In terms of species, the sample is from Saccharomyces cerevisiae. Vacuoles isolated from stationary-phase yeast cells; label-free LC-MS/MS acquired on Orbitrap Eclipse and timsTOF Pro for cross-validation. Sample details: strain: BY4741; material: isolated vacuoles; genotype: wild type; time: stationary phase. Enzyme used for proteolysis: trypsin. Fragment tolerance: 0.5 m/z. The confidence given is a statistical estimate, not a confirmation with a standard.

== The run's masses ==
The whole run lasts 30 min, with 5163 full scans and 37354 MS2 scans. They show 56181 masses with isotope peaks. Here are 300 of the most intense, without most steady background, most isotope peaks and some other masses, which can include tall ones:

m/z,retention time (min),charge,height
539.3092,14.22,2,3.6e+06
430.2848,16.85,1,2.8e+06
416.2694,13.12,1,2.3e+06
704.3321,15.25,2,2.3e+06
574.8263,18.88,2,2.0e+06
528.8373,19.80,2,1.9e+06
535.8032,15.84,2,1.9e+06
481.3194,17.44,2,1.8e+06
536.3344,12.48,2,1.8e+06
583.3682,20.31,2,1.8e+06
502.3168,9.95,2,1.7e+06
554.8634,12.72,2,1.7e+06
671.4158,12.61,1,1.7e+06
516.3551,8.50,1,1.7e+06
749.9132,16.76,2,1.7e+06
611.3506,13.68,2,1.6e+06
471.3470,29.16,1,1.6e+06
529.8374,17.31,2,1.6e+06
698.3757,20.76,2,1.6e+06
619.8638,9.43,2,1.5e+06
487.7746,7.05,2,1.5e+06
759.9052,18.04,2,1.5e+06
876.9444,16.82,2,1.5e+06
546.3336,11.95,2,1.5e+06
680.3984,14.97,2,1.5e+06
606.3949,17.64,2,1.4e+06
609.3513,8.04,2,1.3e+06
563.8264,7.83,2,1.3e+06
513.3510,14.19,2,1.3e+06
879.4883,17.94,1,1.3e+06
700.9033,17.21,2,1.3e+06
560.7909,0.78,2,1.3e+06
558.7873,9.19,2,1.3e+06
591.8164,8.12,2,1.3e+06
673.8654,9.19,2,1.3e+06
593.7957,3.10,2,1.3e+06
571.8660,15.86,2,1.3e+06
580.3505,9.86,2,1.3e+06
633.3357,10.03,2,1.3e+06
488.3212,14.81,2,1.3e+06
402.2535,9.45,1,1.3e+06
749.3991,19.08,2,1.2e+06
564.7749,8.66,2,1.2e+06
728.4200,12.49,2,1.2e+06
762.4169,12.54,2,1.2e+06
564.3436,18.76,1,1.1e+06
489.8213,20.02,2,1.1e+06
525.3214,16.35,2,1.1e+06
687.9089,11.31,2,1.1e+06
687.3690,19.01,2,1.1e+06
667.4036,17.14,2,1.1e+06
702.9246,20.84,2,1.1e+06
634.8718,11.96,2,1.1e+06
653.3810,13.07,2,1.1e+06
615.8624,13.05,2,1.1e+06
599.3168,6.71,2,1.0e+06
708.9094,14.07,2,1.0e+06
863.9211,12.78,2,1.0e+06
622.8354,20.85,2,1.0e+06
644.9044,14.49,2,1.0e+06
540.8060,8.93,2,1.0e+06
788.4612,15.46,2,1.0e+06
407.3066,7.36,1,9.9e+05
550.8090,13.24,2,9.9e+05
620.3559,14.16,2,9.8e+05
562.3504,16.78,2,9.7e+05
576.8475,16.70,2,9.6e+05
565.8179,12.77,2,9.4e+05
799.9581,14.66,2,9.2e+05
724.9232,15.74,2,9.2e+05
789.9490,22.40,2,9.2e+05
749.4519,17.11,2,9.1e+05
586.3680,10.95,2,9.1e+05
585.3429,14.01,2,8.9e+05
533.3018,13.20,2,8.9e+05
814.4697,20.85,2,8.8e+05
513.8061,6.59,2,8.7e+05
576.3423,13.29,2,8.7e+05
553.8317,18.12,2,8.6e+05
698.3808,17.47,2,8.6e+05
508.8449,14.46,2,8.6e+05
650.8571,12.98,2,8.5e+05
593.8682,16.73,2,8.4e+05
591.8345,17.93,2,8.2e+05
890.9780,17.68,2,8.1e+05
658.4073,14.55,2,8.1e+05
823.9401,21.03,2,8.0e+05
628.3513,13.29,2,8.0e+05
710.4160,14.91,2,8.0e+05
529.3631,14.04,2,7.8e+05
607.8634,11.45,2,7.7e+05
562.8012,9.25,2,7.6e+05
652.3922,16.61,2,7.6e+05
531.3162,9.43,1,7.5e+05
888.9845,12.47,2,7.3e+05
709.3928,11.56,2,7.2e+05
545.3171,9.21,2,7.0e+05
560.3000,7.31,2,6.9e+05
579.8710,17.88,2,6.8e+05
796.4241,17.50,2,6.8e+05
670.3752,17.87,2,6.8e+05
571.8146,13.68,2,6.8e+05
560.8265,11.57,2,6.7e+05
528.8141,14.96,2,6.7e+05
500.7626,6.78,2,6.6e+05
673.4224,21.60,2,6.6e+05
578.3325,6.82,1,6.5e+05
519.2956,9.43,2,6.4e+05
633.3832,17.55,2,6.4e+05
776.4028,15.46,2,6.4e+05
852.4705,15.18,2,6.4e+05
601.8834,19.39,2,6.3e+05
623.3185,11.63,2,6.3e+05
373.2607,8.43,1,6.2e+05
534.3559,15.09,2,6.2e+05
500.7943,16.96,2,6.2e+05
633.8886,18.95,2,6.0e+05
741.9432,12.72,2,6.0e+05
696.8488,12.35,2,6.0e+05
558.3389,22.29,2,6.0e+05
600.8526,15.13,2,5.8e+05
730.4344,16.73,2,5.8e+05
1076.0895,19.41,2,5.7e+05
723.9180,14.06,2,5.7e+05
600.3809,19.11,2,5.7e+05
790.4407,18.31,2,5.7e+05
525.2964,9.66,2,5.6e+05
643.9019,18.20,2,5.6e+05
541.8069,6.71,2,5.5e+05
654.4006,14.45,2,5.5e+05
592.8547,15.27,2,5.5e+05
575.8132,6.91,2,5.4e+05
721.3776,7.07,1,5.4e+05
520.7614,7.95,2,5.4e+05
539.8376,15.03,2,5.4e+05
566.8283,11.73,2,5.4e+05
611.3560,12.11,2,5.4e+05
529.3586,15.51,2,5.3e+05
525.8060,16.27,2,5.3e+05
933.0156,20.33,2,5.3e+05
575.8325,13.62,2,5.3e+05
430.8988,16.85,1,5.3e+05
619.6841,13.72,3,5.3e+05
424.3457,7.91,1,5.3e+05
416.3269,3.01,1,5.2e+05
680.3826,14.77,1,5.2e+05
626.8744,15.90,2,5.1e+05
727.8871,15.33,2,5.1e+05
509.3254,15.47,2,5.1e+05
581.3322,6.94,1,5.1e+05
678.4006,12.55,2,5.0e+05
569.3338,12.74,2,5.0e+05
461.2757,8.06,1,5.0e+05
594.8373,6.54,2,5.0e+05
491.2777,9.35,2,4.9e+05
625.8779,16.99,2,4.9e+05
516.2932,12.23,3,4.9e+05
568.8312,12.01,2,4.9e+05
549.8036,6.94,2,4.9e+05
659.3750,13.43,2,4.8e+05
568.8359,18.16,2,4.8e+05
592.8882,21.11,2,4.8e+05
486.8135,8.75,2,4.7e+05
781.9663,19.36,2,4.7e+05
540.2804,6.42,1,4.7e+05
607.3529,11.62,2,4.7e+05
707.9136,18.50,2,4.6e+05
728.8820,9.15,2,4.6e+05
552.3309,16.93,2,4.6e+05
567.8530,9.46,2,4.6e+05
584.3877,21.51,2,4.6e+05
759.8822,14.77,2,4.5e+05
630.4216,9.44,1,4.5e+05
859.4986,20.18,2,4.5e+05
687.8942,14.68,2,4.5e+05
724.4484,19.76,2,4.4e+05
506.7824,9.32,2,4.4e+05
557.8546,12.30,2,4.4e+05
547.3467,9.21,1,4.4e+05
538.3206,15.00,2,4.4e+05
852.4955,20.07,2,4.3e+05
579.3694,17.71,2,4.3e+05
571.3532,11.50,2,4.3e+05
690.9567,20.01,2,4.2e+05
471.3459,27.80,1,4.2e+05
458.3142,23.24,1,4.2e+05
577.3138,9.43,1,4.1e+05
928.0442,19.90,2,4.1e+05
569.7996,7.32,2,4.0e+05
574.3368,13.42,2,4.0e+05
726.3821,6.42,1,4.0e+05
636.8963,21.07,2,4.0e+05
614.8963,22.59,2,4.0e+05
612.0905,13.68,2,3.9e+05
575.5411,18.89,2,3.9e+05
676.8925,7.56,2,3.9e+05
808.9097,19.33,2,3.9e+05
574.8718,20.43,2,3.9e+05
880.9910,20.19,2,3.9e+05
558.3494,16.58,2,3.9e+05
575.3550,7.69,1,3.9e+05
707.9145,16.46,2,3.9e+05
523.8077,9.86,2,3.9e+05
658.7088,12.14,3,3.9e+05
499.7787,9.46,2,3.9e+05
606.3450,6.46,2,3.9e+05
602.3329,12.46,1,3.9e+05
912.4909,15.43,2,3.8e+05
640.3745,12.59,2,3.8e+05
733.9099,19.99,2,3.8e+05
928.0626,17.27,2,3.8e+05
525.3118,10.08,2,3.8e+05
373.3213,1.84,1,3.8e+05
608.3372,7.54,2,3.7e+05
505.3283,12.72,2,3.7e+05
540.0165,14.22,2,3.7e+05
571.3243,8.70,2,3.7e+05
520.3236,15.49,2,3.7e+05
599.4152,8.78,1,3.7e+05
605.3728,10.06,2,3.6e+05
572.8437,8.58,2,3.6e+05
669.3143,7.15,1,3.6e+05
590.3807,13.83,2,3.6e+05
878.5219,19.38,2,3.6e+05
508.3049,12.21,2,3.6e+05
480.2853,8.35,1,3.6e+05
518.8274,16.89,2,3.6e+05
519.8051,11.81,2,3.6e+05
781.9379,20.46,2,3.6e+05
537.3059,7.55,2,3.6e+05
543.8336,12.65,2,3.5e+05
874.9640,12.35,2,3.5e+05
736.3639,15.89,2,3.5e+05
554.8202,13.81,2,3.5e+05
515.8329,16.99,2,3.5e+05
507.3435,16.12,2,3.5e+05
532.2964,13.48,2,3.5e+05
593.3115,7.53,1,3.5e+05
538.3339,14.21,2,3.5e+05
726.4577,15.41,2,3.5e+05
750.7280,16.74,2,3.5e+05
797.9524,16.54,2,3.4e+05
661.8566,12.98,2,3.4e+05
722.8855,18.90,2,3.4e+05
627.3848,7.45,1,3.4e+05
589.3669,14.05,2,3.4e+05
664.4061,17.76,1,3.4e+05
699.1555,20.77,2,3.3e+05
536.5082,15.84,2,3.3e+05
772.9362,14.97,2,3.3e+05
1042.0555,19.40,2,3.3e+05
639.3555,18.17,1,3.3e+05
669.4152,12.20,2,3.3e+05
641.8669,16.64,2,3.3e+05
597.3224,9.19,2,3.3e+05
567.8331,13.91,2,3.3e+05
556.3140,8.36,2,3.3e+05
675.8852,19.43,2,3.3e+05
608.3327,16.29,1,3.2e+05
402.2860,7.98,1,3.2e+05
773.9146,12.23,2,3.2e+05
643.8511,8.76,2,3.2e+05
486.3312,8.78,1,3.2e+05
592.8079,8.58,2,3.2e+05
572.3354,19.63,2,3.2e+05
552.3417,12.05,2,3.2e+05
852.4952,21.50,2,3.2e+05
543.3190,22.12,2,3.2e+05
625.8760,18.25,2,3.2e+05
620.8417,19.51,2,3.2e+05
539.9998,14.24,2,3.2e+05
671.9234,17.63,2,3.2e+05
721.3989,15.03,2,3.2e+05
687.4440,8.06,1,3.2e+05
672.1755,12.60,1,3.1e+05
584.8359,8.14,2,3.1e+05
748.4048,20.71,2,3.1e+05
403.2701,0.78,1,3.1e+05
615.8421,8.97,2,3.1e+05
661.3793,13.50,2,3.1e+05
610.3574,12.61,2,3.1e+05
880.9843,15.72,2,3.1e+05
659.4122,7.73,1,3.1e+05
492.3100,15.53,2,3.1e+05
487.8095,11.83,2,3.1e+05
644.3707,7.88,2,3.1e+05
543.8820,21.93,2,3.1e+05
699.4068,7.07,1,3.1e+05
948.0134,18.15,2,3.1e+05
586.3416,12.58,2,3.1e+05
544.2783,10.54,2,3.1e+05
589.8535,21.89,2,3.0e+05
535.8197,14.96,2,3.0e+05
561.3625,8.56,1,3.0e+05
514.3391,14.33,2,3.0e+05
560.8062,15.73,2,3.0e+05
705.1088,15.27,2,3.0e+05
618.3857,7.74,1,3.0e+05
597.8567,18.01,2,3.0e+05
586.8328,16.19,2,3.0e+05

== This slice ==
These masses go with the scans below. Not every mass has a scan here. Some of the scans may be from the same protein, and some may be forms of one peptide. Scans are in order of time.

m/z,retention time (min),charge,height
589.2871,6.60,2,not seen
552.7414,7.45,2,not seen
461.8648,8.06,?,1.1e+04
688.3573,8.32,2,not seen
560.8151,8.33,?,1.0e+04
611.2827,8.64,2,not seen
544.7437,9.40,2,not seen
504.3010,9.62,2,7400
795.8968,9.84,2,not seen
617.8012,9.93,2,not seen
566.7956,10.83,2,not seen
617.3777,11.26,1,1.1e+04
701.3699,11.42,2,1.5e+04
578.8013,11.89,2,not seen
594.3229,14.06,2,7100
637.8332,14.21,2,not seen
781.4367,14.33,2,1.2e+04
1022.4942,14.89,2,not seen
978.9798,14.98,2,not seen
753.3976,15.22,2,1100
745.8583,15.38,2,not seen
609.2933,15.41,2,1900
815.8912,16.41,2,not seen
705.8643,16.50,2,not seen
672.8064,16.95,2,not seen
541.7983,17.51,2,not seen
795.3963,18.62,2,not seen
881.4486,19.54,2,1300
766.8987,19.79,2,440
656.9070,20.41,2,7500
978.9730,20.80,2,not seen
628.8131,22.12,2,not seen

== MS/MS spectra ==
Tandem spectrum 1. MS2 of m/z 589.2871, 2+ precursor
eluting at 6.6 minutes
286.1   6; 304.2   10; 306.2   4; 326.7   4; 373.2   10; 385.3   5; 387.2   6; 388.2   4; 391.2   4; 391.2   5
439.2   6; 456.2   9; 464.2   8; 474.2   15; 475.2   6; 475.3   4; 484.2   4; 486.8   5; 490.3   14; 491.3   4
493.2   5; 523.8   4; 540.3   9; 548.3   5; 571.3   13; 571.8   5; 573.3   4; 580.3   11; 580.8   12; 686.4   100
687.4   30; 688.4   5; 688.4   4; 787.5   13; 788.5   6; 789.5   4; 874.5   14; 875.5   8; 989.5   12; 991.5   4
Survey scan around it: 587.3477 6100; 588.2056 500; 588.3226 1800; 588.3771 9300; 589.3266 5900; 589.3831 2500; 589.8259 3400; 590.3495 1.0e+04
Explained peaks: [(286.1, "b3-H2O"), (304.2, "b3"), (373.2, "b4-H2O"), (391.2, "b4"), (464.2, "a5"), (474.2, "b5-H2O"), (490.3, "y4"), (491.3, "y4 iso1"), (571.3, "b6-H2O or y5-H2O"), (580.3, "parent-H2O²⁺"), (686.4, "y6"), (687.4, "y6 iso1"), (787.5, "y7"), (788.5, "y7 iso1"), (874.5, "y8"), (875.5, "y8 iso1"), (989.5, "y9")]
Putative peptide: STDSTPVTNQK
Posterior probability: 99%
Close rivals: nothing close
Source protein: Cysteine proteinase 1, mitochondrial (LAP3, Q01532)

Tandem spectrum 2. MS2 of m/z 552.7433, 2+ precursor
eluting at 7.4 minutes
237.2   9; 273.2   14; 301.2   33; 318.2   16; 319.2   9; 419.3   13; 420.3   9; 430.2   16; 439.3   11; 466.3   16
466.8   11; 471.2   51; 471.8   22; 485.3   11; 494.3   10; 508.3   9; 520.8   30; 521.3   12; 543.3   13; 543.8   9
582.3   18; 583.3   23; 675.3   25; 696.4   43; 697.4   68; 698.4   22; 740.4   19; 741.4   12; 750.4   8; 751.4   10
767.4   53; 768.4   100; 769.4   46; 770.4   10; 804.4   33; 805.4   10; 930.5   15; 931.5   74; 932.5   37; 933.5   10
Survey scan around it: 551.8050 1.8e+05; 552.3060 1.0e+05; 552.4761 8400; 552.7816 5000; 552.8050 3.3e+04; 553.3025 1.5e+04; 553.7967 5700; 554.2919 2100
Explained peaks: [(273.2, "a2"), (301.2, "b2"), (430.2, "b3"), (471.2, "y8²⁺"), (543.8, "parent-H2O²⁺"), (675.3, "y6"), (804.4, "y7"), (805.4, "y7 iso1")]
Putative peptide: YHESLM[Oxidation]THA
Posterior probability: 98%
Close rivals: nothing close
Source protein: Cysteine proteinase 1, mitochondrial (LAP3, Q01532)

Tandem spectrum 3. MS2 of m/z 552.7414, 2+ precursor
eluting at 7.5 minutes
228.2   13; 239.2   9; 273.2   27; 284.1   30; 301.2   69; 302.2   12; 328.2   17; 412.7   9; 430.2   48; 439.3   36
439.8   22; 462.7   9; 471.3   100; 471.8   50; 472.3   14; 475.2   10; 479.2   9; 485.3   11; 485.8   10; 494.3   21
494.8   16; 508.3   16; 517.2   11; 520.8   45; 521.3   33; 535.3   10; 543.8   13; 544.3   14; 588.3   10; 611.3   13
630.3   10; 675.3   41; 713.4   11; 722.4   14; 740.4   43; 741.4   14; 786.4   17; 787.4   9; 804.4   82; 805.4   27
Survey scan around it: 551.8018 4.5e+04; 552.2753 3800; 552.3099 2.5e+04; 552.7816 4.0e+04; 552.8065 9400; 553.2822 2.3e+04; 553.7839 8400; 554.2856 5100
Same precursor as scan 2 and at about the same time. Shared peaks include that scan's b2, b3, y6, y7 and y8²⁺.
Explained peaks: [(273.2, "a2"), (301.2, "b2"), (328.2, "y3"), (430.2, "b3"), (471.3, "y8²⁺"), (475.2, "y4"), (517.2, "b4"), (543.8, "parent-H2O²⁺"), (588.3, "y5"), (630.3, "b5"), (675.3, "y6"), (786.4, "y7-H2O"), (787.4, "y7-H2O iso1"), (804.4, "y7"), (805.4, "y7 iso1")]
Putative peptide: YHESLM[Oxidation]THA
Posterior probability: 99%
Close rivals: nothing close
Source protein: Cysteine proteinase 1, mitochondrial (LAP3, Q01532)

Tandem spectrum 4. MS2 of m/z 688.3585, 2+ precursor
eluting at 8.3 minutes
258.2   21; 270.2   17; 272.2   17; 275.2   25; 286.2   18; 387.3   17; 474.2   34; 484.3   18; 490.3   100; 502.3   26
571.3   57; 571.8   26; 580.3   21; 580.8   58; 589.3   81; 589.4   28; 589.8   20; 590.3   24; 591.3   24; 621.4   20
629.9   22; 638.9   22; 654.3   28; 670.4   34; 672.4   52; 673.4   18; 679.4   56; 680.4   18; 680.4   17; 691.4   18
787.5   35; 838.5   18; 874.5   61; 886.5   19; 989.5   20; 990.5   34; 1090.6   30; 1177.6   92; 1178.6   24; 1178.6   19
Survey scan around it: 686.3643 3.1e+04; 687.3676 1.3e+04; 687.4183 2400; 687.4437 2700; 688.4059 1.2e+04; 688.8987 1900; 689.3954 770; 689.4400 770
Against scan 1, the neutral mass is about 198.14 Da heavier. The peaks in common include scan 1's y4, y7, y8 and y9. Shifted by that mass: scan 1's b3 to 502.3 (b5 here).
Explained peaks: [(258.2, "a3 or y2-NH3"), (275.2, "y2"), (286.2, "b3"), (387.3, "b4"), (484.3, "b5-H2O"), (490.3, "y4"), (502.3, "b5"), (571.3, "b6-H2O or y5-H2O"), (580.3, "y11-H2O²⁺"), (589.3, "y5 or b6"), (629.9, "y12-H2O²⁺"), (638.9, "y12²⁺"), (672.4, "b7-H2O"), (673.4, "b7-H2O iso1"), (679.4, "parent-H2O²⁺"), (787.5, "y7"), (874.5, "y8"), (886.5, "b9"), (989.5, "y9"), (1090.6, "y10"), (1177.6, "y11"), (1178.6, "y11 iso1")]
Putative peptide: VVSTDSTPVTNQK
Posterior probability: 99%
Close rivals: nothing close
Source protein: Cysteine proteinase 1, mitochondrial (LAP3, Q01532)

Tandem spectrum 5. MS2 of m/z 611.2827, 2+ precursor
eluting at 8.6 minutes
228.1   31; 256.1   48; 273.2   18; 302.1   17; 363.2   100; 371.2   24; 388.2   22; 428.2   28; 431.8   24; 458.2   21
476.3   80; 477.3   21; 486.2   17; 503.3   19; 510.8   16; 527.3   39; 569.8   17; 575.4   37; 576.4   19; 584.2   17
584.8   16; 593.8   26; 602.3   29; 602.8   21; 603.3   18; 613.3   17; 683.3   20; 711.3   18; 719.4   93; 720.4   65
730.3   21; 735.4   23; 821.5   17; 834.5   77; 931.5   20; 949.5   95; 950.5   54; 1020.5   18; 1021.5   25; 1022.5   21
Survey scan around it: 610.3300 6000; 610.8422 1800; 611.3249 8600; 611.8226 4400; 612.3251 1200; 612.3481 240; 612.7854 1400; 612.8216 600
Explained peaks: [(256.1, "b3-NH3"), (273.2, "b3"), (363.2, "y3"), (371.2, "b4-NH3"), (388.2, "b4"), (476.3, "y4"), (477.3, "y4 iso1"), (486.2, "b5-NH3"), (503.3, "b5"), (510.8, "y10²⁺"), (575.4, "y5"), (576.4, "y5 iso1"), (602.3, "parent-H2O²⁺"), (719.4, "y7"), (834.5, "y8"), (931.5, "y9-H2O"), (949.5, "y9"), (950.5, "y9 iso1"), (1020.5, "y10")]
Putative peptide: SNADDGSVITDK
Posterior probability: 99%
Close rivals: nothing close
Source protein: Vacuolar protein sorting-associated protein 35 (VPS35, P34110)

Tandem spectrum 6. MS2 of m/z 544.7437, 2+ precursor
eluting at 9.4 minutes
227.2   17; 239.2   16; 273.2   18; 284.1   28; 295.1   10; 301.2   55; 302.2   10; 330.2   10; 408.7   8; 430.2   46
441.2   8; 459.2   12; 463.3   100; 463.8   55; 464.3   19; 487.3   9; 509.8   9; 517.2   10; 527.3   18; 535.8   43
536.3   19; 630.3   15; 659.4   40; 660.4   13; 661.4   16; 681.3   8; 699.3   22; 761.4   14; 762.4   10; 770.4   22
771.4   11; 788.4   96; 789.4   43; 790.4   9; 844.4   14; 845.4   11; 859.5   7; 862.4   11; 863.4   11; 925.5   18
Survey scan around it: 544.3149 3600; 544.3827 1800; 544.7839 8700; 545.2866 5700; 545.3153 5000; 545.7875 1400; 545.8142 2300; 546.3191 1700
Against scan 3, the neutral mass is about 16.00 Da lighter. Shared peaks include that scan's b2, b3, b4 and b5. Moved by the same mass, divided by the ion's charge: that scan's y4 to 459.2, y6 to 659.4, y7 to 788.4, y8²⁺ to 463.3.
Explained peaks: [(227.2, "y2"), (273.2, "a2"), (301.2, "b2"), (330.2, "y6²⁺"), (430.2, "b3"), (441.2, "y4-H2O"), (459.2, "y4"), (463.3, "y8²⁺"), (517.2, "b4"), (535.8, "parent-H2O²⁺"), (630.3, "b5"), (659.4, "y6"), (660.4, "y6 iso1"), (761.4, "b6"), (770.4, "y7-H2O"), (771.4, "y7-H2O iso1"), (788.4, "y7"), (789.4, "y7 iso1"), (844.4, "b7-H2O"), (862.4, "b7"), (925.5, "y8")]
Putative peptide: YHESLMTHA
Posterior probability: 99%
Close rivals: nothing close
Source protein: Cysteine proteinase 1, mitochondrial (LAP3, Q01532)

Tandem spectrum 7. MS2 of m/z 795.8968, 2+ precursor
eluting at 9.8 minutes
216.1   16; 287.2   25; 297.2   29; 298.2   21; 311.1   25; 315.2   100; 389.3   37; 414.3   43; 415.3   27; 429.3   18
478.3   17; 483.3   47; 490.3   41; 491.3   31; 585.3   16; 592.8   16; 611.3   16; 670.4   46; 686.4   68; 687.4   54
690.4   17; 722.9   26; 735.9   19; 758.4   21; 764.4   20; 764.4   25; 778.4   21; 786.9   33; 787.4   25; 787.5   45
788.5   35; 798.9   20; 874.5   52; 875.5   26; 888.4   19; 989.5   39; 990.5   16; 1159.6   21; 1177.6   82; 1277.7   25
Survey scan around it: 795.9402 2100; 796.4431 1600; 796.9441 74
Relative to scan 4, the neutral mass is about 215.08 Da heavier. The peaks in common include that scan's y4, y7, y8, y9 and y11.
Explained peaks: [(216.1, "b2"), (287.2, "a3"), (297.2, "b3-H2O"), (315.2, "b3"), (389.3, "y3"), (414.3, "b4"), (483.3, "b5-H2O"), (490.3, "y4"), (585.3, "b6-NH3"), (686.4, "y6"), (786.9, "parent-H2O²⁺"), (787.5, "y7"), (874.5, "y8"), (875.5, "y8 iso1"), (888.4, "b9-NH3"), (989.5, "y9"), (990.5, "y9 iso1"), (1159.6, "y11-H2O"), (1177.6, "y11")]
Putative peptide: NTVVSTDSTPVTNQK
Posterior probability: 90%
Close rivals: nothing close
Source protein: Cysteine proteinase 1, mitochondrial (LAP3, Q01532)

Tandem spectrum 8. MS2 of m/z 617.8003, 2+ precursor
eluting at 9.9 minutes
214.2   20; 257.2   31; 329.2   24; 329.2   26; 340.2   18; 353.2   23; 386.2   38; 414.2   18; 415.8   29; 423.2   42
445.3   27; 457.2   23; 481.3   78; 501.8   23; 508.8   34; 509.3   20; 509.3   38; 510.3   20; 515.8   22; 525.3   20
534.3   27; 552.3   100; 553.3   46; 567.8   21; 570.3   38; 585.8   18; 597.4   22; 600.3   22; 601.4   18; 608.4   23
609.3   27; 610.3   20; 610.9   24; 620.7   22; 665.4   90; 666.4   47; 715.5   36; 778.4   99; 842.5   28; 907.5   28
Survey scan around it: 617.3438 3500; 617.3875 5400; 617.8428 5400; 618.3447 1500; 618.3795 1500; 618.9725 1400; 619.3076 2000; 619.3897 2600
Explained peaks: [(329.2, "b3"), (423.2, "y3"), (457.2, "b4"), (534.3, "y4-H2O"), (552.3, "y4"), (553.3, "y4 iso1"), (570.3, "b5"), (665.4, "y5"), (666.4, "y5 iso1"), (778.4, "y6")]
Putative peptide: AEQQLIEM[Oxidation]EK
Posterior probability: 99%
Close rivals: nothing close
Source protein: Mitochondrial import receptor subunit TOM22 (TOM22, P49334)

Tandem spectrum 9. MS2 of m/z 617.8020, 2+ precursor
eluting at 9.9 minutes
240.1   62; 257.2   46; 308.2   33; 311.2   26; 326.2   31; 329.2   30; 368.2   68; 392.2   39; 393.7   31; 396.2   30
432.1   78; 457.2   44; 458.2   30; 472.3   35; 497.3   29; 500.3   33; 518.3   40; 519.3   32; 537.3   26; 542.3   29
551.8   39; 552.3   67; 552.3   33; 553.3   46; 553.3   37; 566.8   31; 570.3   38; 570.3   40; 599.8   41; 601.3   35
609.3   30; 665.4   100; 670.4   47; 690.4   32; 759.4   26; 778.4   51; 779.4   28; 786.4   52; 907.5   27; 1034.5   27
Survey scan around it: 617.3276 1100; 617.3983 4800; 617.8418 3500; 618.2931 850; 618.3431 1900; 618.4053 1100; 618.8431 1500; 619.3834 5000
Same precursor as scan 8 and at about the same time. Shared peaks include scan 8's b3, b4, b5, y4, y5 and y6.
Explained peaks: [(311.2, "b3-H2O"), (329.2, "b3"), (457.2, "b4"), (542.3, "a5"), (552.3, "y4"), (570.3, "b5"), (665.4, "y5"), (778.4, "y6"), (779.4, "y6 iso1"), (1034.5, "y8")]
Putative peptide: AEQQLIEM[Oxidation]EK
Posterior probability: 99%
Close rivals: nothing close
Source protein: Mitochondrial import receptor subunit TOM22 (TOM22, P49334)

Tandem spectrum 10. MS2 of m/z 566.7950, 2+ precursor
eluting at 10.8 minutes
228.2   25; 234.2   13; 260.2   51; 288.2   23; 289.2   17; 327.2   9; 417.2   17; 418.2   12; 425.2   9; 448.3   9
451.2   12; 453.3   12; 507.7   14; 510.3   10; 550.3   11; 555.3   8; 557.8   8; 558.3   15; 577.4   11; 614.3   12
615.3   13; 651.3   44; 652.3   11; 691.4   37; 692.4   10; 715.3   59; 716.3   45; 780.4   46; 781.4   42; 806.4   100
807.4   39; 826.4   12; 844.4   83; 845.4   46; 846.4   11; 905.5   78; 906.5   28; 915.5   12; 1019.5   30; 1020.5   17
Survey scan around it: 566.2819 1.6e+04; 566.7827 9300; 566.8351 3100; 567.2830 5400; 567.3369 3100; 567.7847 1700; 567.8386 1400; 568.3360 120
Explained peaks: [(228.2, "b2"), (234.2, "y2"), (327.2, "b3"), (425.2, "b4-NH3"), (448.3, "y4"), (453.3, "y8²⁺"), (510.3, "y9²⁺"), (557.8, "parent-H2O²⁺"), (577.4, "y5"), (691.4, "y6"), (692.4, "y6 iso1"), (806.4, "y7"), (807.4, "y7 iso1"), (905.5, "y8"), (906.5, "y8 iso1"), (1019.5, "y9"), (1020.5, "y9 iso1")]
Putative peptide: LNVDNETLSK
Posterior probability: 99%
Close rivals: nothing close
Source protein: Cysteine proteinase 1, mitochondrial (LAP3, Q01532)

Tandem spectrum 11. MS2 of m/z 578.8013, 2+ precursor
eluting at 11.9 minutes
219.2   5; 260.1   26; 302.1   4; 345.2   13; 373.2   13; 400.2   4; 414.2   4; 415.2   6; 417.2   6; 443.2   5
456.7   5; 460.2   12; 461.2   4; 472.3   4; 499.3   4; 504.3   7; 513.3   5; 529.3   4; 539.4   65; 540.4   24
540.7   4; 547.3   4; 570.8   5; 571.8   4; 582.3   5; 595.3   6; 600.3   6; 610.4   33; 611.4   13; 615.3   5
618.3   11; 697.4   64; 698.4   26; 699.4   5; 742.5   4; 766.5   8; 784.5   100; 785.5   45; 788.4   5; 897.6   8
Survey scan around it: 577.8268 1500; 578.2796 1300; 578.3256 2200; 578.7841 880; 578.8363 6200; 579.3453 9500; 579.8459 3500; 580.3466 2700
Explained peaks: [(260.1, "b3"), (345.2, "a4"), (373.2, "b4"), (460.2, "b5"), (461.2, "b5 iso1"), (529.3, "b6-H2O"), (539.4, "y5"), (540.4, "y5 iso1"), (547.3, "b6"), (600.3, "b7-H2O"), (610.4, "y6"), (611.4, "y6 iso1"), (618.3, "b7"), (697.4, "y7"), (698.4, "y7 iso1"), (766.5, "y8-H2O"), (784.5, "y8"), (785.5, "y8 iso1"), (897.6, "y9")]
Putative peptide: SGDLSSAPIGPR
Posterior probability: 90%
Close rivals: nothing close
Source protein: Leucine aminopeptidase 2 (LAP2, Q10740)

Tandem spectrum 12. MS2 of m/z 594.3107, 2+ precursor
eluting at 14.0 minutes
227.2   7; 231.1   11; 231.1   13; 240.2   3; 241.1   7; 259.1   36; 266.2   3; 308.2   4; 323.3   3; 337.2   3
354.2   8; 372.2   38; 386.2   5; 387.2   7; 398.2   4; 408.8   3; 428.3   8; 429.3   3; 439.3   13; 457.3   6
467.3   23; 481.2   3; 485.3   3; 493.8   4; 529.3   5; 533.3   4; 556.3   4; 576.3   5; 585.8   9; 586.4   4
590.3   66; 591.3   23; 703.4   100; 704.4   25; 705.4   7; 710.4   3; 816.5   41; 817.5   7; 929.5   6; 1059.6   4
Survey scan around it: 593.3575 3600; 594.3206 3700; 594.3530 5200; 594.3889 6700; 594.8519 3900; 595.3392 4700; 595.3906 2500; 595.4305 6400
Explained peaks: [(231.1, "a2"), (241.1, "b2-H2O"), (259.1, "b2"), (354.2, "b3-H2O"), (372.2, "b3"), (386.2, "y3-H2O"), (387.2, "y3-NH3"), (408.8, "y7²⁺"), (457.3, "a4"), (467.3, "b4-H2O"), (485.3, "b4"), (533.3, "y4"), (590.3, "y5"), (591.3, "y5 iso1"), (703.4, "y6"), (704.4, "y6 iso1"), (816.5, "y7"), (817.5, "y7 iso1"), (929.5, "y8")]
Putative peptide: EELILGEQEK
Posterior probability: 99%
Close rivals: nothing close
Source protein: Protein CAJ1 (CAJ1, P39101)

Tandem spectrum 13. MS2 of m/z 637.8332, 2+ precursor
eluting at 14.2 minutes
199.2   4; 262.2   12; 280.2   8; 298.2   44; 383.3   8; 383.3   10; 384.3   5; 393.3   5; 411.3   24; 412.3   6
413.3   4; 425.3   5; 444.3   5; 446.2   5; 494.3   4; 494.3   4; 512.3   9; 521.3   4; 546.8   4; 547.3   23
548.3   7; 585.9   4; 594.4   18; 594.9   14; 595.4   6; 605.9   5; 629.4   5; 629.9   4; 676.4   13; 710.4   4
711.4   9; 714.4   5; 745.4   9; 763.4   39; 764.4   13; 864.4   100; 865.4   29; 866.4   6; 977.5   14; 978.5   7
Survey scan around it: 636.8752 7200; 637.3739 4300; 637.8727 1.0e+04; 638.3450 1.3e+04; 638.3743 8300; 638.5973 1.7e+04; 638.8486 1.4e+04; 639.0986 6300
Explained peaks: [(262.2, "y2"), (280.2, "b3-H2O"), (298.2, "b3"), (383.3, "a4"), (393.3, "b4-H2O"), (411.3, "b4"), (412.3, "b4 iso1"), (494.3, "b5-H2O"), (512.3, "b5"), (547.3, "y5"), (548.3, "y5 iso1"), (594.4, "y11²⁺"), (676.4, "y6"), (710.4, "b7-H2O"), (711.4, "b7-NH3"), (745.4, "y7-H2O"), (763.4, "y7"), (764.4, "y7 iso1"), (864.4, "y8"), (865.4, "y8 iso1"), (977.5, "y9"), (978.5, "y9 iso1")]
Putative peptide: SPLITSEGLDSR
Posterior probability: 99%
Close rivals: nothing close
Source protein: Membrane-bound O-acyltransferase GUP1 (GUP1, P53154)

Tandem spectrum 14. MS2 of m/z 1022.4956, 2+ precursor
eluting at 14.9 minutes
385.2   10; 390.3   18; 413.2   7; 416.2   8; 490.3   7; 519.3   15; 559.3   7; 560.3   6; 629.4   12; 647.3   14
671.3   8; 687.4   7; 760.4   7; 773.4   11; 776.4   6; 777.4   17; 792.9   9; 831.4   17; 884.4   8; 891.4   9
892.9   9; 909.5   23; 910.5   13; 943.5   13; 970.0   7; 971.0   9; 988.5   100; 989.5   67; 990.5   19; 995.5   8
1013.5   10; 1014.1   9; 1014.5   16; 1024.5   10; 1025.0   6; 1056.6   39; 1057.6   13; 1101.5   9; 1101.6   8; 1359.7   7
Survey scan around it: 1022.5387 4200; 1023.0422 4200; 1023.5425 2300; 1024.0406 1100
Explained peaks: [(390.3, "y3"), (413.2, "b4"), (519.3, "y4"), (629.4, "b6"), (647.3, "y5"), (773.4, "b8"), (776.4, "y6"), (891.4, "y7"), (909.5, "y17²⁺"), (943.5, "b10"), (970.0, "b18²⁺"), (988.5, "y8"), (989.5, "y8 iso1"), (1013.5, "parent-H2O²⁺"), (1056.6, "b11"), (1057.6, "b11 iso1"), (1101.5, "y9")]
Putative peptide: LIEGDTGSGIIPDEQERQS
Posterior probability: 99%
Close rivals: nothing close
Source protein: Protein FMP42 (FMP42, Q04991)

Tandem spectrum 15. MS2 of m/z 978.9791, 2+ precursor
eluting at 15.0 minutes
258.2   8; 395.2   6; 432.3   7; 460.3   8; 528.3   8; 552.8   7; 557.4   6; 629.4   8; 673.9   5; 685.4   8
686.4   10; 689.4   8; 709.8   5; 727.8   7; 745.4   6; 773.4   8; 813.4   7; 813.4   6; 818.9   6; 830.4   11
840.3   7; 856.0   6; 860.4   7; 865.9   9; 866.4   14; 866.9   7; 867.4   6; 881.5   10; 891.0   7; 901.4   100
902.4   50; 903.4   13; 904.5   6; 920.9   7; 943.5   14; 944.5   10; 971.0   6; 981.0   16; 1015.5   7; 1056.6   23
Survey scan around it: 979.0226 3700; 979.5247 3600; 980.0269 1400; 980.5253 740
Compared with scan 14, the neutral mass is about 87.03 Da lighter. The peaks in common include scan 14's b6, b8, b10 and b11. Shifted by that mass, divided by the ion's charge: that scan's y4 to 432.3 (y3 here), y6 to 689.4 (y5 here), y8 to 901.4 (y7 here), y17²⁺ to 865.9 (y16²⁺ here).
Explained peaks: [(395.2, "b4-H2O"), (432.3, "y3"), (528.3, "b5"), (629.4, "b6"), (686.4, "b7"), (689.4, "y5"), (745.4, "a8"), (773.4, "b8"), (813.4, "b9-NH3"), (830.4, "b9"), (865.9, "y16²⁺"), (901.4, "y7"), (902.4, "y7 iso1"), (943.5, "b10"), (944.5, "b10 iso1"), (1056.6, "b11")]
Putative peptide: LIEGDTGSGIIPDEQERQ
Posterior probability: 99%
Close rivals: nothing close
Source protein: Protein FMP42 (FMP42, Q04991)

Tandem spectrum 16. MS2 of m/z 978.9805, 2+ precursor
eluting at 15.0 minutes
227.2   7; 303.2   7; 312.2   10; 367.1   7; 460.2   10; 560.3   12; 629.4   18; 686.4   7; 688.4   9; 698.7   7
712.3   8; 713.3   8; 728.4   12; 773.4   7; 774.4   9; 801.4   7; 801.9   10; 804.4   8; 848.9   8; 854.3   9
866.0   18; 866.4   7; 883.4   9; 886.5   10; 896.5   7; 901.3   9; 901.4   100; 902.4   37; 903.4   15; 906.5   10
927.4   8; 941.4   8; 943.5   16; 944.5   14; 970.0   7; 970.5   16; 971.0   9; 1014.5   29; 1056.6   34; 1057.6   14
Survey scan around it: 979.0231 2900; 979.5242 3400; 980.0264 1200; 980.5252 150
The same precursor as scan 15 and at about the same time. Recurring here: scan 15's b6, b7, b8, b10, b11, y7 and y16²⁺.
Explained peaks: [(227.2, "b2"), (303.2, "y2"), (560.3, "y4"), (629.4, "b6"), (686.4, "b7"), (773.4, "b8"), (801.4, "y15²⁺"), (804.4, "y6"), (866.0, "y16²⁺"), (883.4, "y7-H2O"), (901.4, "y7"), (902.4, "y7 iso1"), (943.5, "b10"), (970.0, "parent-H2O²⁺"), (1014.5, "y8"), (1056.6, "b11"), (1057.6, "b11 iso1")]
Putative peptide: LIEGDTGSGIIPDEQERQ
Posterior probability: 99%
Close rivals: nothing close
Source protein: Protein FMP42 (FMP42, Q04991)

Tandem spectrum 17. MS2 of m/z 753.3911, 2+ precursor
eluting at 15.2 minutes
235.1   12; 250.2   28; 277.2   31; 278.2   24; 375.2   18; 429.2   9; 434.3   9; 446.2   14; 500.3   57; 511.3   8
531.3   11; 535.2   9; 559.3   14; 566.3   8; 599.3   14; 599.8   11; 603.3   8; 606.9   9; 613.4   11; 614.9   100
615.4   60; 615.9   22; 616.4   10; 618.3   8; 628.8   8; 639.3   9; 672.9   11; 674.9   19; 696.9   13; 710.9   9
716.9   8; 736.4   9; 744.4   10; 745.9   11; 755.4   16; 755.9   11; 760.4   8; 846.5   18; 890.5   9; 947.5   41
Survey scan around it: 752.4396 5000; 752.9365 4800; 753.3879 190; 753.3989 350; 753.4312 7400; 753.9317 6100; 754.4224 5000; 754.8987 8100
Explained peaks: [(250.2, "a2"), (278.2, "b2"), (375.2, "b3"), (429.2, "b4-NH3"), (446.2, "b4"), (500.3, "y4"), (531.3, "a5"), (559.3, "b5"), (566.3, "y10²⁺"), (599.3, "b6-NH3"), (613.4, "y5"), (614.9, "y11²⁺"), (744.4, "parent-H2O²⁺"), (890.5, "y7"), (947.5, "y8")]
Putative peptide: NYPAIGYNLPQQK
Posterior probability: 99%
Close rivals: nothing close
Source protein: Cysteine proteinase 1, mitochondrial (LAP3, Q01532)

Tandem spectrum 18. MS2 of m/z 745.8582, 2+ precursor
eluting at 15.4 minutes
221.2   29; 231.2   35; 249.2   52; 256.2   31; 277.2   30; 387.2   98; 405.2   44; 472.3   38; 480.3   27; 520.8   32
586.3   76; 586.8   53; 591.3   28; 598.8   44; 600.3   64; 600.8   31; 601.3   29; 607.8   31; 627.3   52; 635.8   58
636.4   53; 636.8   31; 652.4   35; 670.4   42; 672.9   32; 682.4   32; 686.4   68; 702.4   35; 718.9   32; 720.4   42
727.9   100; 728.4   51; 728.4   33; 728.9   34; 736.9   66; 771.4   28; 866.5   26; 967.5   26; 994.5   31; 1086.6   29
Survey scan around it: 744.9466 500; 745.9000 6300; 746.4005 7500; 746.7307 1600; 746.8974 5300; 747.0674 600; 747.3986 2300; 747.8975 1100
Explained peaks: [(221.2, "y2"), (249.2, "a2"), (277.2, "b2"), (405.2, "y4 or b3"), (591.3, "b10-H2O²⁺"), (607.8, "y11²⁺"), (670.4, "y6"), (720.4, "b6"), (736.9, "parent-H2O²⁺"), (771.4, "y7"), (866.5, "y8-H2O"), (1086.6, "y10 or b9")]
Putative peptide: EFQSDLTHQLATT
Posterior probability: 99%
Close rivals: nothing close
Source protein: Cysteine proteinase 1, mitochondrial (LAP3, Q01532)

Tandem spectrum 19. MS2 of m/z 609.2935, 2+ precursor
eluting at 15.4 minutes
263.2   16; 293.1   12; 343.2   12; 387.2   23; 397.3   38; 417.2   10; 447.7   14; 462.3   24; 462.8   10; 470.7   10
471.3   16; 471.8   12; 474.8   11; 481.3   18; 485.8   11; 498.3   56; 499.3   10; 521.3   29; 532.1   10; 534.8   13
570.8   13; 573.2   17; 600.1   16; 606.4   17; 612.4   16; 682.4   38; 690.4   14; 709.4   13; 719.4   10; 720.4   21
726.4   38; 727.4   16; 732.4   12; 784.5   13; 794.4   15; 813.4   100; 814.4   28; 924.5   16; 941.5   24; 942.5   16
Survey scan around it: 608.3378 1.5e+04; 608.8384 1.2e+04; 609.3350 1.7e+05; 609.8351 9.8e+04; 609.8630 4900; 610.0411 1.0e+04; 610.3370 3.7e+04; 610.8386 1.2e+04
Relative to scan 18, the neutral mass is about 273.13 Da lighter. Recurring here: that scan's b6. Shifted by that mass: that scan's y6 to 397.3 (y3 here), y7 to 498.3 (y4 here).
Explained peaks: [(387.2, "b3-H2O"), (397.3, "y3"), (481.3, "y4-NH3"), (498.3, "y4"), (499.3, "y4 iso1"), (709.4, "y6-NH3"), (720.4, "b6"), (726.4, "y6"), (727.4, "y6 iso1"), (813.4, "y7"), (814.4, "y7 iso1"), (924.5, "y8-NH3"), (941.5, "y8"), (942.5, "y8 iso1")]
Putative peptide: EFQSDLTHQL
Posterior probability: 99%
Close rivals: nothing close
Source protein: Cysteine proteinase 1, mitochondrial (LAP3, Q01532)

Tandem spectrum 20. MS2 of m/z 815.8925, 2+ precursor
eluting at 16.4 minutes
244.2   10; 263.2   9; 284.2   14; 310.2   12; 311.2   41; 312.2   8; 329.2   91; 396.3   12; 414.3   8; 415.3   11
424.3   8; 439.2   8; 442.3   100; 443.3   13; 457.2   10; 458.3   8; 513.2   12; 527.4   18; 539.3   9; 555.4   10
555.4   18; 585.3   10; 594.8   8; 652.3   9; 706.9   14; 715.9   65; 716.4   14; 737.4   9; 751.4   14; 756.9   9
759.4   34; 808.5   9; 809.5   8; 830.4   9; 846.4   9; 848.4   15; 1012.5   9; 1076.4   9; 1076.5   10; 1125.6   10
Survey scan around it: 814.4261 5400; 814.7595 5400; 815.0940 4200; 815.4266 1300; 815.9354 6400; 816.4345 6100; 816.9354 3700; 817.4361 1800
Explained peaks: [(310.2, "y2"), (311.2, "b3-H2O"), (329.2, "b3"), (414.3, "a4"), (424.3, "b4-H2O"), (439.2, "y3-H2O"), (442.3, "b4"), (443.3, "b4 iso1"), (457.2, "y3"), (527.4, "a5"), (555.4, "b5"), (585.3, "y4"), (715.9, "y11²⁺"), (759.4, "y12²⁺"), (846.4, "y6"), (1076.5, "y8")]
Putative peptide: LSQIIDDNFQM[Oxidation]YK
Posterior probability: 99%
Close rivals: nothing close
Source protein: Vacuolar protein sorting-associated protein 35 (VPS35, P34110)

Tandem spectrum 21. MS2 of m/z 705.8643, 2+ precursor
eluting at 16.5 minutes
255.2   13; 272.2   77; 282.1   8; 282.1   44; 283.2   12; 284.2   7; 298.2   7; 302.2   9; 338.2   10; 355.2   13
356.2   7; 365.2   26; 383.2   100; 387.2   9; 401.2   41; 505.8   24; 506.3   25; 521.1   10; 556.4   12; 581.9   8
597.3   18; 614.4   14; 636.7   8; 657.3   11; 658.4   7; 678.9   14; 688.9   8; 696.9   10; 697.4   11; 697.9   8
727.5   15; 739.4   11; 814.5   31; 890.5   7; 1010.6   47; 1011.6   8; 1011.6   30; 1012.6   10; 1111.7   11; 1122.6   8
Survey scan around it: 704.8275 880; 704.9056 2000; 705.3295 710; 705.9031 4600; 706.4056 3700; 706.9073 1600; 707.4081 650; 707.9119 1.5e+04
Explained peaks: [(255.2, "y2-NH3"), (272.2, "y2"), (282.1, "b3-H2O"), (355.2, "y6-H2O²⁺"), (383.2, "b4-H2O"), (387.2, "y3"), (401.2, "b4"), (505.8, "y9²⁺"), (556.4, "y10²⁺"), (597.3, "b6"), (614.4, "y5"), (696.9, "parent-H2O²⁺"), (727.5, "y6"), (814.5, "y7"), (1010.6, "y9"), (1011.6, "y9 iso1"), (1111.7, "y10"), (1122.6, "b11-NH3")]
Putative peptide: DPSTPVSLINDPR
Posterior probability: 99%
Close rivals: nothing close
Source protein: Cysteine proteinase 1, mitochondrial (LAP3, Q01532)

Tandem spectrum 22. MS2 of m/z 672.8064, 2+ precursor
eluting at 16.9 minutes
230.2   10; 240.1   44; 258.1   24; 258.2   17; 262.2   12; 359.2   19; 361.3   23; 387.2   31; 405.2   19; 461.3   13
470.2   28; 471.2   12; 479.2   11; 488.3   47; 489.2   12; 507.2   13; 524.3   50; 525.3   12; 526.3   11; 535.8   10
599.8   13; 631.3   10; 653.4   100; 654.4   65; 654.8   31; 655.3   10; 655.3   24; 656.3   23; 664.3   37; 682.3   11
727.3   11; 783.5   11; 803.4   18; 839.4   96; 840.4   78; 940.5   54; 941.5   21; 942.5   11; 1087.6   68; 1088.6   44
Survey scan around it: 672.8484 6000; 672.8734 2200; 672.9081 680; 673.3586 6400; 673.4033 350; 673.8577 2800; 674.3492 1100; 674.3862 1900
Explained peaks: [(230.2, "a2"), (240.1, "b2-H2O"), (258.1, "b2"), (262.2, "y2"), (361.3, "y3"), (387.2, "b3-H2O"), (405.2, "b3"), (488.3, "b4-H2O"), (507.2, "y4-NH3"), (524.3, "y4"), (525.3, "y4 iso1"), (653.4, "y5"), (803.4, "b6-H2O"), (839.4, "y6"), (940.5, "y7"), (941.5, "y7 iso1"), (1087.6, "y8"), (1088.6, "y8 iso1")]
Putative peptide: EQFTWEYVDK
Posterior probability: 99%
Close rivals: nothing close
Source protein: Cysteine proteinase 1, mitochondrial (LAP3, Q01532)

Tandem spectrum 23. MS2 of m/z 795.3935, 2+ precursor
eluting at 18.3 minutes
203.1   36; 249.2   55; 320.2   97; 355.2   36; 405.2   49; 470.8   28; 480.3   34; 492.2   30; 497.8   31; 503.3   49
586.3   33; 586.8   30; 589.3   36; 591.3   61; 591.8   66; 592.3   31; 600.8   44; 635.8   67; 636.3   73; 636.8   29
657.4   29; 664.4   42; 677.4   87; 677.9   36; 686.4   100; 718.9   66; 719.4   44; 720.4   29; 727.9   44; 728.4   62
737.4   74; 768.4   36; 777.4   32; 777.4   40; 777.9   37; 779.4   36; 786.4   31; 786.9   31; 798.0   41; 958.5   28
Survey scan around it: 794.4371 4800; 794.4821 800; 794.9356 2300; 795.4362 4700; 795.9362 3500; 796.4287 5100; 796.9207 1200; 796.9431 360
Explained peaks: [(249.2, "a2"), (320.2, "y3"), (405.2, "b3"), (470.8, "b8-H2O²⁺"), (492.2, "b4"), (589.3, "b5-H2O"), (657.4, "y12²⁺"), (786.4, "parent-H2O²⁺"), (958.5, "b8")]
Putative peptide: EFQSDLTHQLATTV
Posterior probability: 99%
Close rivals: nothing close
Source protein: Cysteine proteinase 1, mitochondrial (LAP3, Q01532)

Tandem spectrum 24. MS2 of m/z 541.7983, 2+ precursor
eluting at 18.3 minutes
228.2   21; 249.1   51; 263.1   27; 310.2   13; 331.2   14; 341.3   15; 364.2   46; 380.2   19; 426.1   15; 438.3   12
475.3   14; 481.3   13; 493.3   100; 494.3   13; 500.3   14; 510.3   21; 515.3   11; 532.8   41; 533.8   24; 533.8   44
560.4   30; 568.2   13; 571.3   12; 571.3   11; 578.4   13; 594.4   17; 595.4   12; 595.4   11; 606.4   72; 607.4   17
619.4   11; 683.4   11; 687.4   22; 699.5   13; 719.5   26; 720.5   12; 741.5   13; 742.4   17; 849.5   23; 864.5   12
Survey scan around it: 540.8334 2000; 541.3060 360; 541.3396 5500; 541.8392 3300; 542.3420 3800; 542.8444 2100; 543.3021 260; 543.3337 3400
Explained peaks: [(249.1, "b2-H2O"), (263.1, "y2"), (364.2, "y3"), (380.2, "b3"), (475.3, "b4-H2O"), (493.3, "b4"), (494.3, "b4 iso1"), (532.8, "parent-H2O²⁺"), (578.4, "a5"), (606.4, "b5"), (607.4, "b5 iso1"), (719.5, "b6"), (720.5, "b6 iso1")]
Putative peptide: EHILILTPM[Oxidation]
Posterior probability: 98%
Close rivals: nothing close
Source protein: Mannan polymerase complexes subunit MNN9 (MNN9, P39107)

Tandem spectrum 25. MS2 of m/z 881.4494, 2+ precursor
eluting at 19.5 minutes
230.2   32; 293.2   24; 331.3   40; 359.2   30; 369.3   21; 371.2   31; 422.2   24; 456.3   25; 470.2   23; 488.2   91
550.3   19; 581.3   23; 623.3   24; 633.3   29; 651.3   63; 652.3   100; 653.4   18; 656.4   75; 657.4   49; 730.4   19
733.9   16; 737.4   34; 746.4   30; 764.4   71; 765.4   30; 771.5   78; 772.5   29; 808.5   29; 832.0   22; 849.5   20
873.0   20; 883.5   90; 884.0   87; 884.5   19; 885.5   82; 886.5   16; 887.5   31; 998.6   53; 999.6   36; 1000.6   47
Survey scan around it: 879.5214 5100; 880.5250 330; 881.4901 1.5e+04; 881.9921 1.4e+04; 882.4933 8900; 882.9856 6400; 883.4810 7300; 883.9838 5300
Explained peaks: [(230.2, "b2"), (331.3, "y3"), (359.2, "b3"), (470.2, "b4-H2O"), (488.2, "b4"), (623.3, "a5"), (633.3, "b5-H2O"), (651.3, "b5"), (656.4, "y6"), (746.4, "b6-H2O"), (764.4, "b6"), (765.4, "b6 iso1"), (771.5, "y7"), (772.5, "y7 iso1"), (849.5, "a7"), (885.5, "y8"), (886.5, "y8 iso1"), (998.6, "y9"), (999.6, "y9 iso1")]
Putative peptide: TQEEYLLNDPDLALK
Posterior probability: 99%
Close rivals: nothing close
Source protein: Protein FMP42 (FMP42, Q04991)

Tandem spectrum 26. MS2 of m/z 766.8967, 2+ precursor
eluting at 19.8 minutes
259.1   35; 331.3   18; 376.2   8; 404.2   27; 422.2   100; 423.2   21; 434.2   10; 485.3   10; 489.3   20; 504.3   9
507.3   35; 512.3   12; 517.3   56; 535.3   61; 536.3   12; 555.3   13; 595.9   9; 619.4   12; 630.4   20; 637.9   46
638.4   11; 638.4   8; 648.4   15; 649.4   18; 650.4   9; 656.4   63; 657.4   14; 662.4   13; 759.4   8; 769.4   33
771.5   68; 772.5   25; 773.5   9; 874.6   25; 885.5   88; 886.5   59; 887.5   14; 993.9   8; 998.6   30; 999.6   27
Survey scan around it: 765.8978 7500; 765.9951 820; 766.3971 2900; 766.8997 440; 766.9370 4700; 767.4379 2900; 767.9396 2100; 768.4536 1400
Compared with scan 25, the neutral mass is about 229.11 Da lighter. The peaks in common include scan 25's y3, y6, y7, y8 and y9. Shifted by that mass: scan 25's b4 to 259.1 (b2 here), b5 to 422.2 (b3 here), b6 to 535.3 (b4 here).
Explained peaks: [(259.1, "b2"), (331.3, "y3"), (404.2, "b3-H2O"), (422.2, "b3"), (423.2, "b3 iso1"), (507.3, "a4"), (517.3, "b4-H2O"), (535.3, "b4"), (536.3, "b4 iso1"), (630.4, "b5-H2O"), (637.9, "y11²⁺"), (648.4, "b5"), (656.4, "y6"), (657.4, "y6 iso1"), (771.5, "y7"), (772.5, "y7 iso1"), (885.5, "y8"), (886.5, "y8 iso1"), (998.6, "y9")]
Putative peptide: EEYLLNDPDLALK
Posterior probability: 99%
Close rivals: nothing close
Source protein: Protein FMP42 (FMP42, Q04991)

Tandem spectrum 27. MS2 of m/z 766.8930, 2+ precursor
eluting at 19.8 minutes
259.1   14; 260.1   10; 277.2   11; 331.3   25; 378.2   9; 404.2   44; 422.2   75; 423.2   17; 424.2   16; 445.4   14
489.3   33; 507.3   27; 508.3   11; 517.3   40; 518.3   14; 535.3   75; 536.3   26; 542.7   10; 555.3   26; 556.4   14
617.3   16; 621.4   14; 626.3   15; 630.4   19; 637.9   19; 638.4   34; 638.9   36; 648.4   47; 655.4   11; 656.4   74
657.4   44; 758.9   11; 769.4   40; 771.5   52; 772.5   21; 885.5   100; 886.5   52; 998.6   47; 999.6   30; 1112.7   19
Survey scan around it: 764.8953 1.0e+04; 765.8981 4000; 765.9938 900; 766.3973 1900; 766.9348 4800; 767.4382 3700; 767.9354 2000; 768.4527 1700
The same precursor as scan 26 and at about the same time. Shared peaks include that scan's b4, b5, y3, y6, y7, y8, y9 and y11²⁺.
Explained peaks: [(259.1, "b2"), (331.3, "y3"), (404.2, "b3-H2O"), (422.2, "b3"), (423.2, "b3 iso1"), (507.3, "a4"), (517.3, "b4-H2O"), (518.3, "b4-H2O iso1"), (535.3, "b4"), (536.3, "b4 iso1"), (630.4, "b5-H2O"), (637.9, "y11²⁺"), (648.4, "b5"), (656.4, "y6"), (771.5, "y7"), (772.5, "y7 iso1"), (885.5, "y8"), (886.5, "y8 iso1"), (998.6, "y9"), (999.6, "y9 iso1")]
Putative peptide: EEYLLNDPDLALK
Posterior probability: 99%
Close rivals: nothing close
Source protein: Protein FMP42 (FMP42, Q04991)

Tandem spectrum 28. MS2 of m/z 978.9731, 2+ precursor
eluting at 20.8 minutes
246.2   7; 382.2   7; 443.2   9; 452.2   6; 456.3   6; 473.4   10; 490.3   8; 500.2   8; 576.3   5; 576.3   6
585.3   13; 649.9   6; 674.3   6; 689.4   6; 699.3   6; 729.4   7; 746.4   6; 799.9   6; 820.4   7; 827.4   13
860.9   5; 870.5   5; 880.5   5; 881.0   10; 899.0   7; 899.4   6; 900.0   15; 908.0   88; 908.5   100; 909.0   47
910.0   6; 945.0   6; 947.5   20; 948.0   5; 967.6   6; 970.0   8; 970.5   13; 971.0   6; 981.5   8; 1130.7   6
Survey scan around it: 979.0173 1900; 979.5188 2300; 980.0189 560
Explained peaks: [(246.2, "y2"), (452.2, "b5-H2O"), (456.3, "y4-NH3"), (473.4, "y4"), (585.3, "b6"), (699.3, "b8"), (827.4, "b9"), (880.5, "y7"), (899.0, "y16-H2O²⁺"), (908.0, "y16²⁺"), (967.6, "y8"), (970.0, "parent-H2O²⁺"), (1130.7, "y9")]
Putative peptide: AAPTEDGGQYSM[Oxidation]FLNLVK
Posterior probability: 90%
Close rivals: nothing close
Source protein: Cysteine proteinase 1, mitochondrial (LAP3, Q01532)

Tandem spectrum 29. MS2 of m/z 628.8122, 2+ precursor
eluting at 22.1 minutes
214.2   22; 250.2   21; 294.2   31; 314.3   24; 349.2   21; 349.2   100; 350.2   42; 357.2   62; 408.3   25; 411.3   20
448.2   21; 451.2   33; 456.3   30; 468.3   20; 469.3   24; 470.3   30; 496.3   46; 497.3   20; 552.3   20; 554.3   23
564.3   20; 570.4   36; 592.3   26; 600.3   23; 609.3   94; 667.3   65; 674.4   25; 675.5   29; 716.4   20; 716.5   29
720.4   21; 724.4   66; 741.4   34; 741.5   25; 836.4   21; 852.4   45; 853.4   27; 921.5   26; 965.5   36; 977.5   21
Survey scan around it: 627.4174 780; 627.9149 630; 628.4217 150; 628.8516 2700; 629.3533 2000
Explained peaks: [(349.2, "b3"), (468.3, "a4"), (496.3, "b4"), (497.3, "b4 iso1"), (592.3, "b5-NH3"), (609.3, "b5"), (724.4, "b6"), (852.4, "b7"), (853.4, "b7 iso1"), (965.5, "b8")]
Putative peptide: ANYFLDQIVSS
Posterior probability: 98%
Close rivals: nothing close
Source protein: Cysteine proteinase 1, mitochondrial (LAP3, Q01532)

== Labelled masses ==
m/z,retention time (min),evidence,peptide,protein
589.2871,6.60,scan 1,STDSTPVTNQK,LAP3
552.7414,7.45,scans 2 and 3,YHESLM[Oxidation]THA,LAP3
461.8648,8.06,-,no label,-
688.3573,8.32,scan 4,VVSTDSTPVTNQK,LAP3
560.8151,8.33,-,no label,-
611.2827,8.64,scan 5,SNADDGSVITDK,VPS35
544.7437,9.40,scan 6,YHESLMTHA,LAP3
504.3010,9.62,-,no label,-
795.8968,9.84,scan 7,NTVVSTDSTPVTNQK,LAP3
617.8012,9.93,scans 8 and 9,AEQQLIEM[Oxidation]EK,TOM22
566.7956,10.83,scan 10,LNVDNETLSK,LAP3
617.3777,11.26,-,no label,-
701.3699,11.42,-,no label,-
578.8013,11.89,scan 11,SGDLSSAPIGPR,LAP2
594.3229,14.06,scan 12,EELILGEQEK,CAJ1
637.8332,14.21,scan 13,SPLITSEGLDSR,GUP1
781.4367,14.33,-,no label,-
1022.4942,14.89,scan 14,LIEGDTGSGIIPDEQERQS,FMP42
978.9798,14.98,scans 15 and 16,LIEGDTGSGIIPDEQERQ,FMP42
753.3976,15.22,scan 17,NYPAIGYNLPQQK,LAP3
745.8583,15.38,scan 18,EFQSDLTHQLATT,LAP3
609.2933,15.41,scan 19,EFQSDLTHQL,LAP3
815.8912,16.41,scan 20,LSQIIDDNFQM[Oxidation]YK,VPS35
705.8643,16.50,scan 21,DPSTPVSLINDPR,LAP3
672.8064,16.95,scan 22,EQFTWEYVDK,LAP3
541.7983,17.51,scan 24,EHILILTPM[Oxidation],MNN9
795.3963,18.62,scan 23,EFQSDLTHQLATTV,LAP3
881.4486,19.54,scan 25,TQEEYLLNDPDLALK,FMP42
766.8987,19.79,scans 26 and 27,EEYLLNDPDLALK,FMP42
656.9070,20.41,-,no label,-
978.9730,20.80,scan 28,AAPTEDGGQYSM[Oxidation]FLNLVK,LAP3
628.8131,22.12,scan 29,ANYFLDQIVSS,LAP3

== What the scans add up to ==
- Scans 1, 2, 3, 4, 6, 7, 10, 17, 18, 19, 21, 22, 23, 28 and 29: 13 peptides of Cysteine proteinase 1, mitochondrial (LAP3, Q01532). These scans cover residues 45-58, 83-97, 140-150, 165-182, 262-271, 293-305, 329-338, 373-385 and 391-399 of its 483 residues.
- Scans 5 and 20: 2 peptides of Vacuolar protein sorting-associated protein 35 (VPS35, P34110). These scans cover residues 208-220 and 862-873 of its 944 residues.
- Scans 14, 15, 16, 25, 26 and 27: 4 peptides of Protein FMP42 (FMP42, Q04991). These scans cover residues 231-249 and 327-341 of its 504 residues.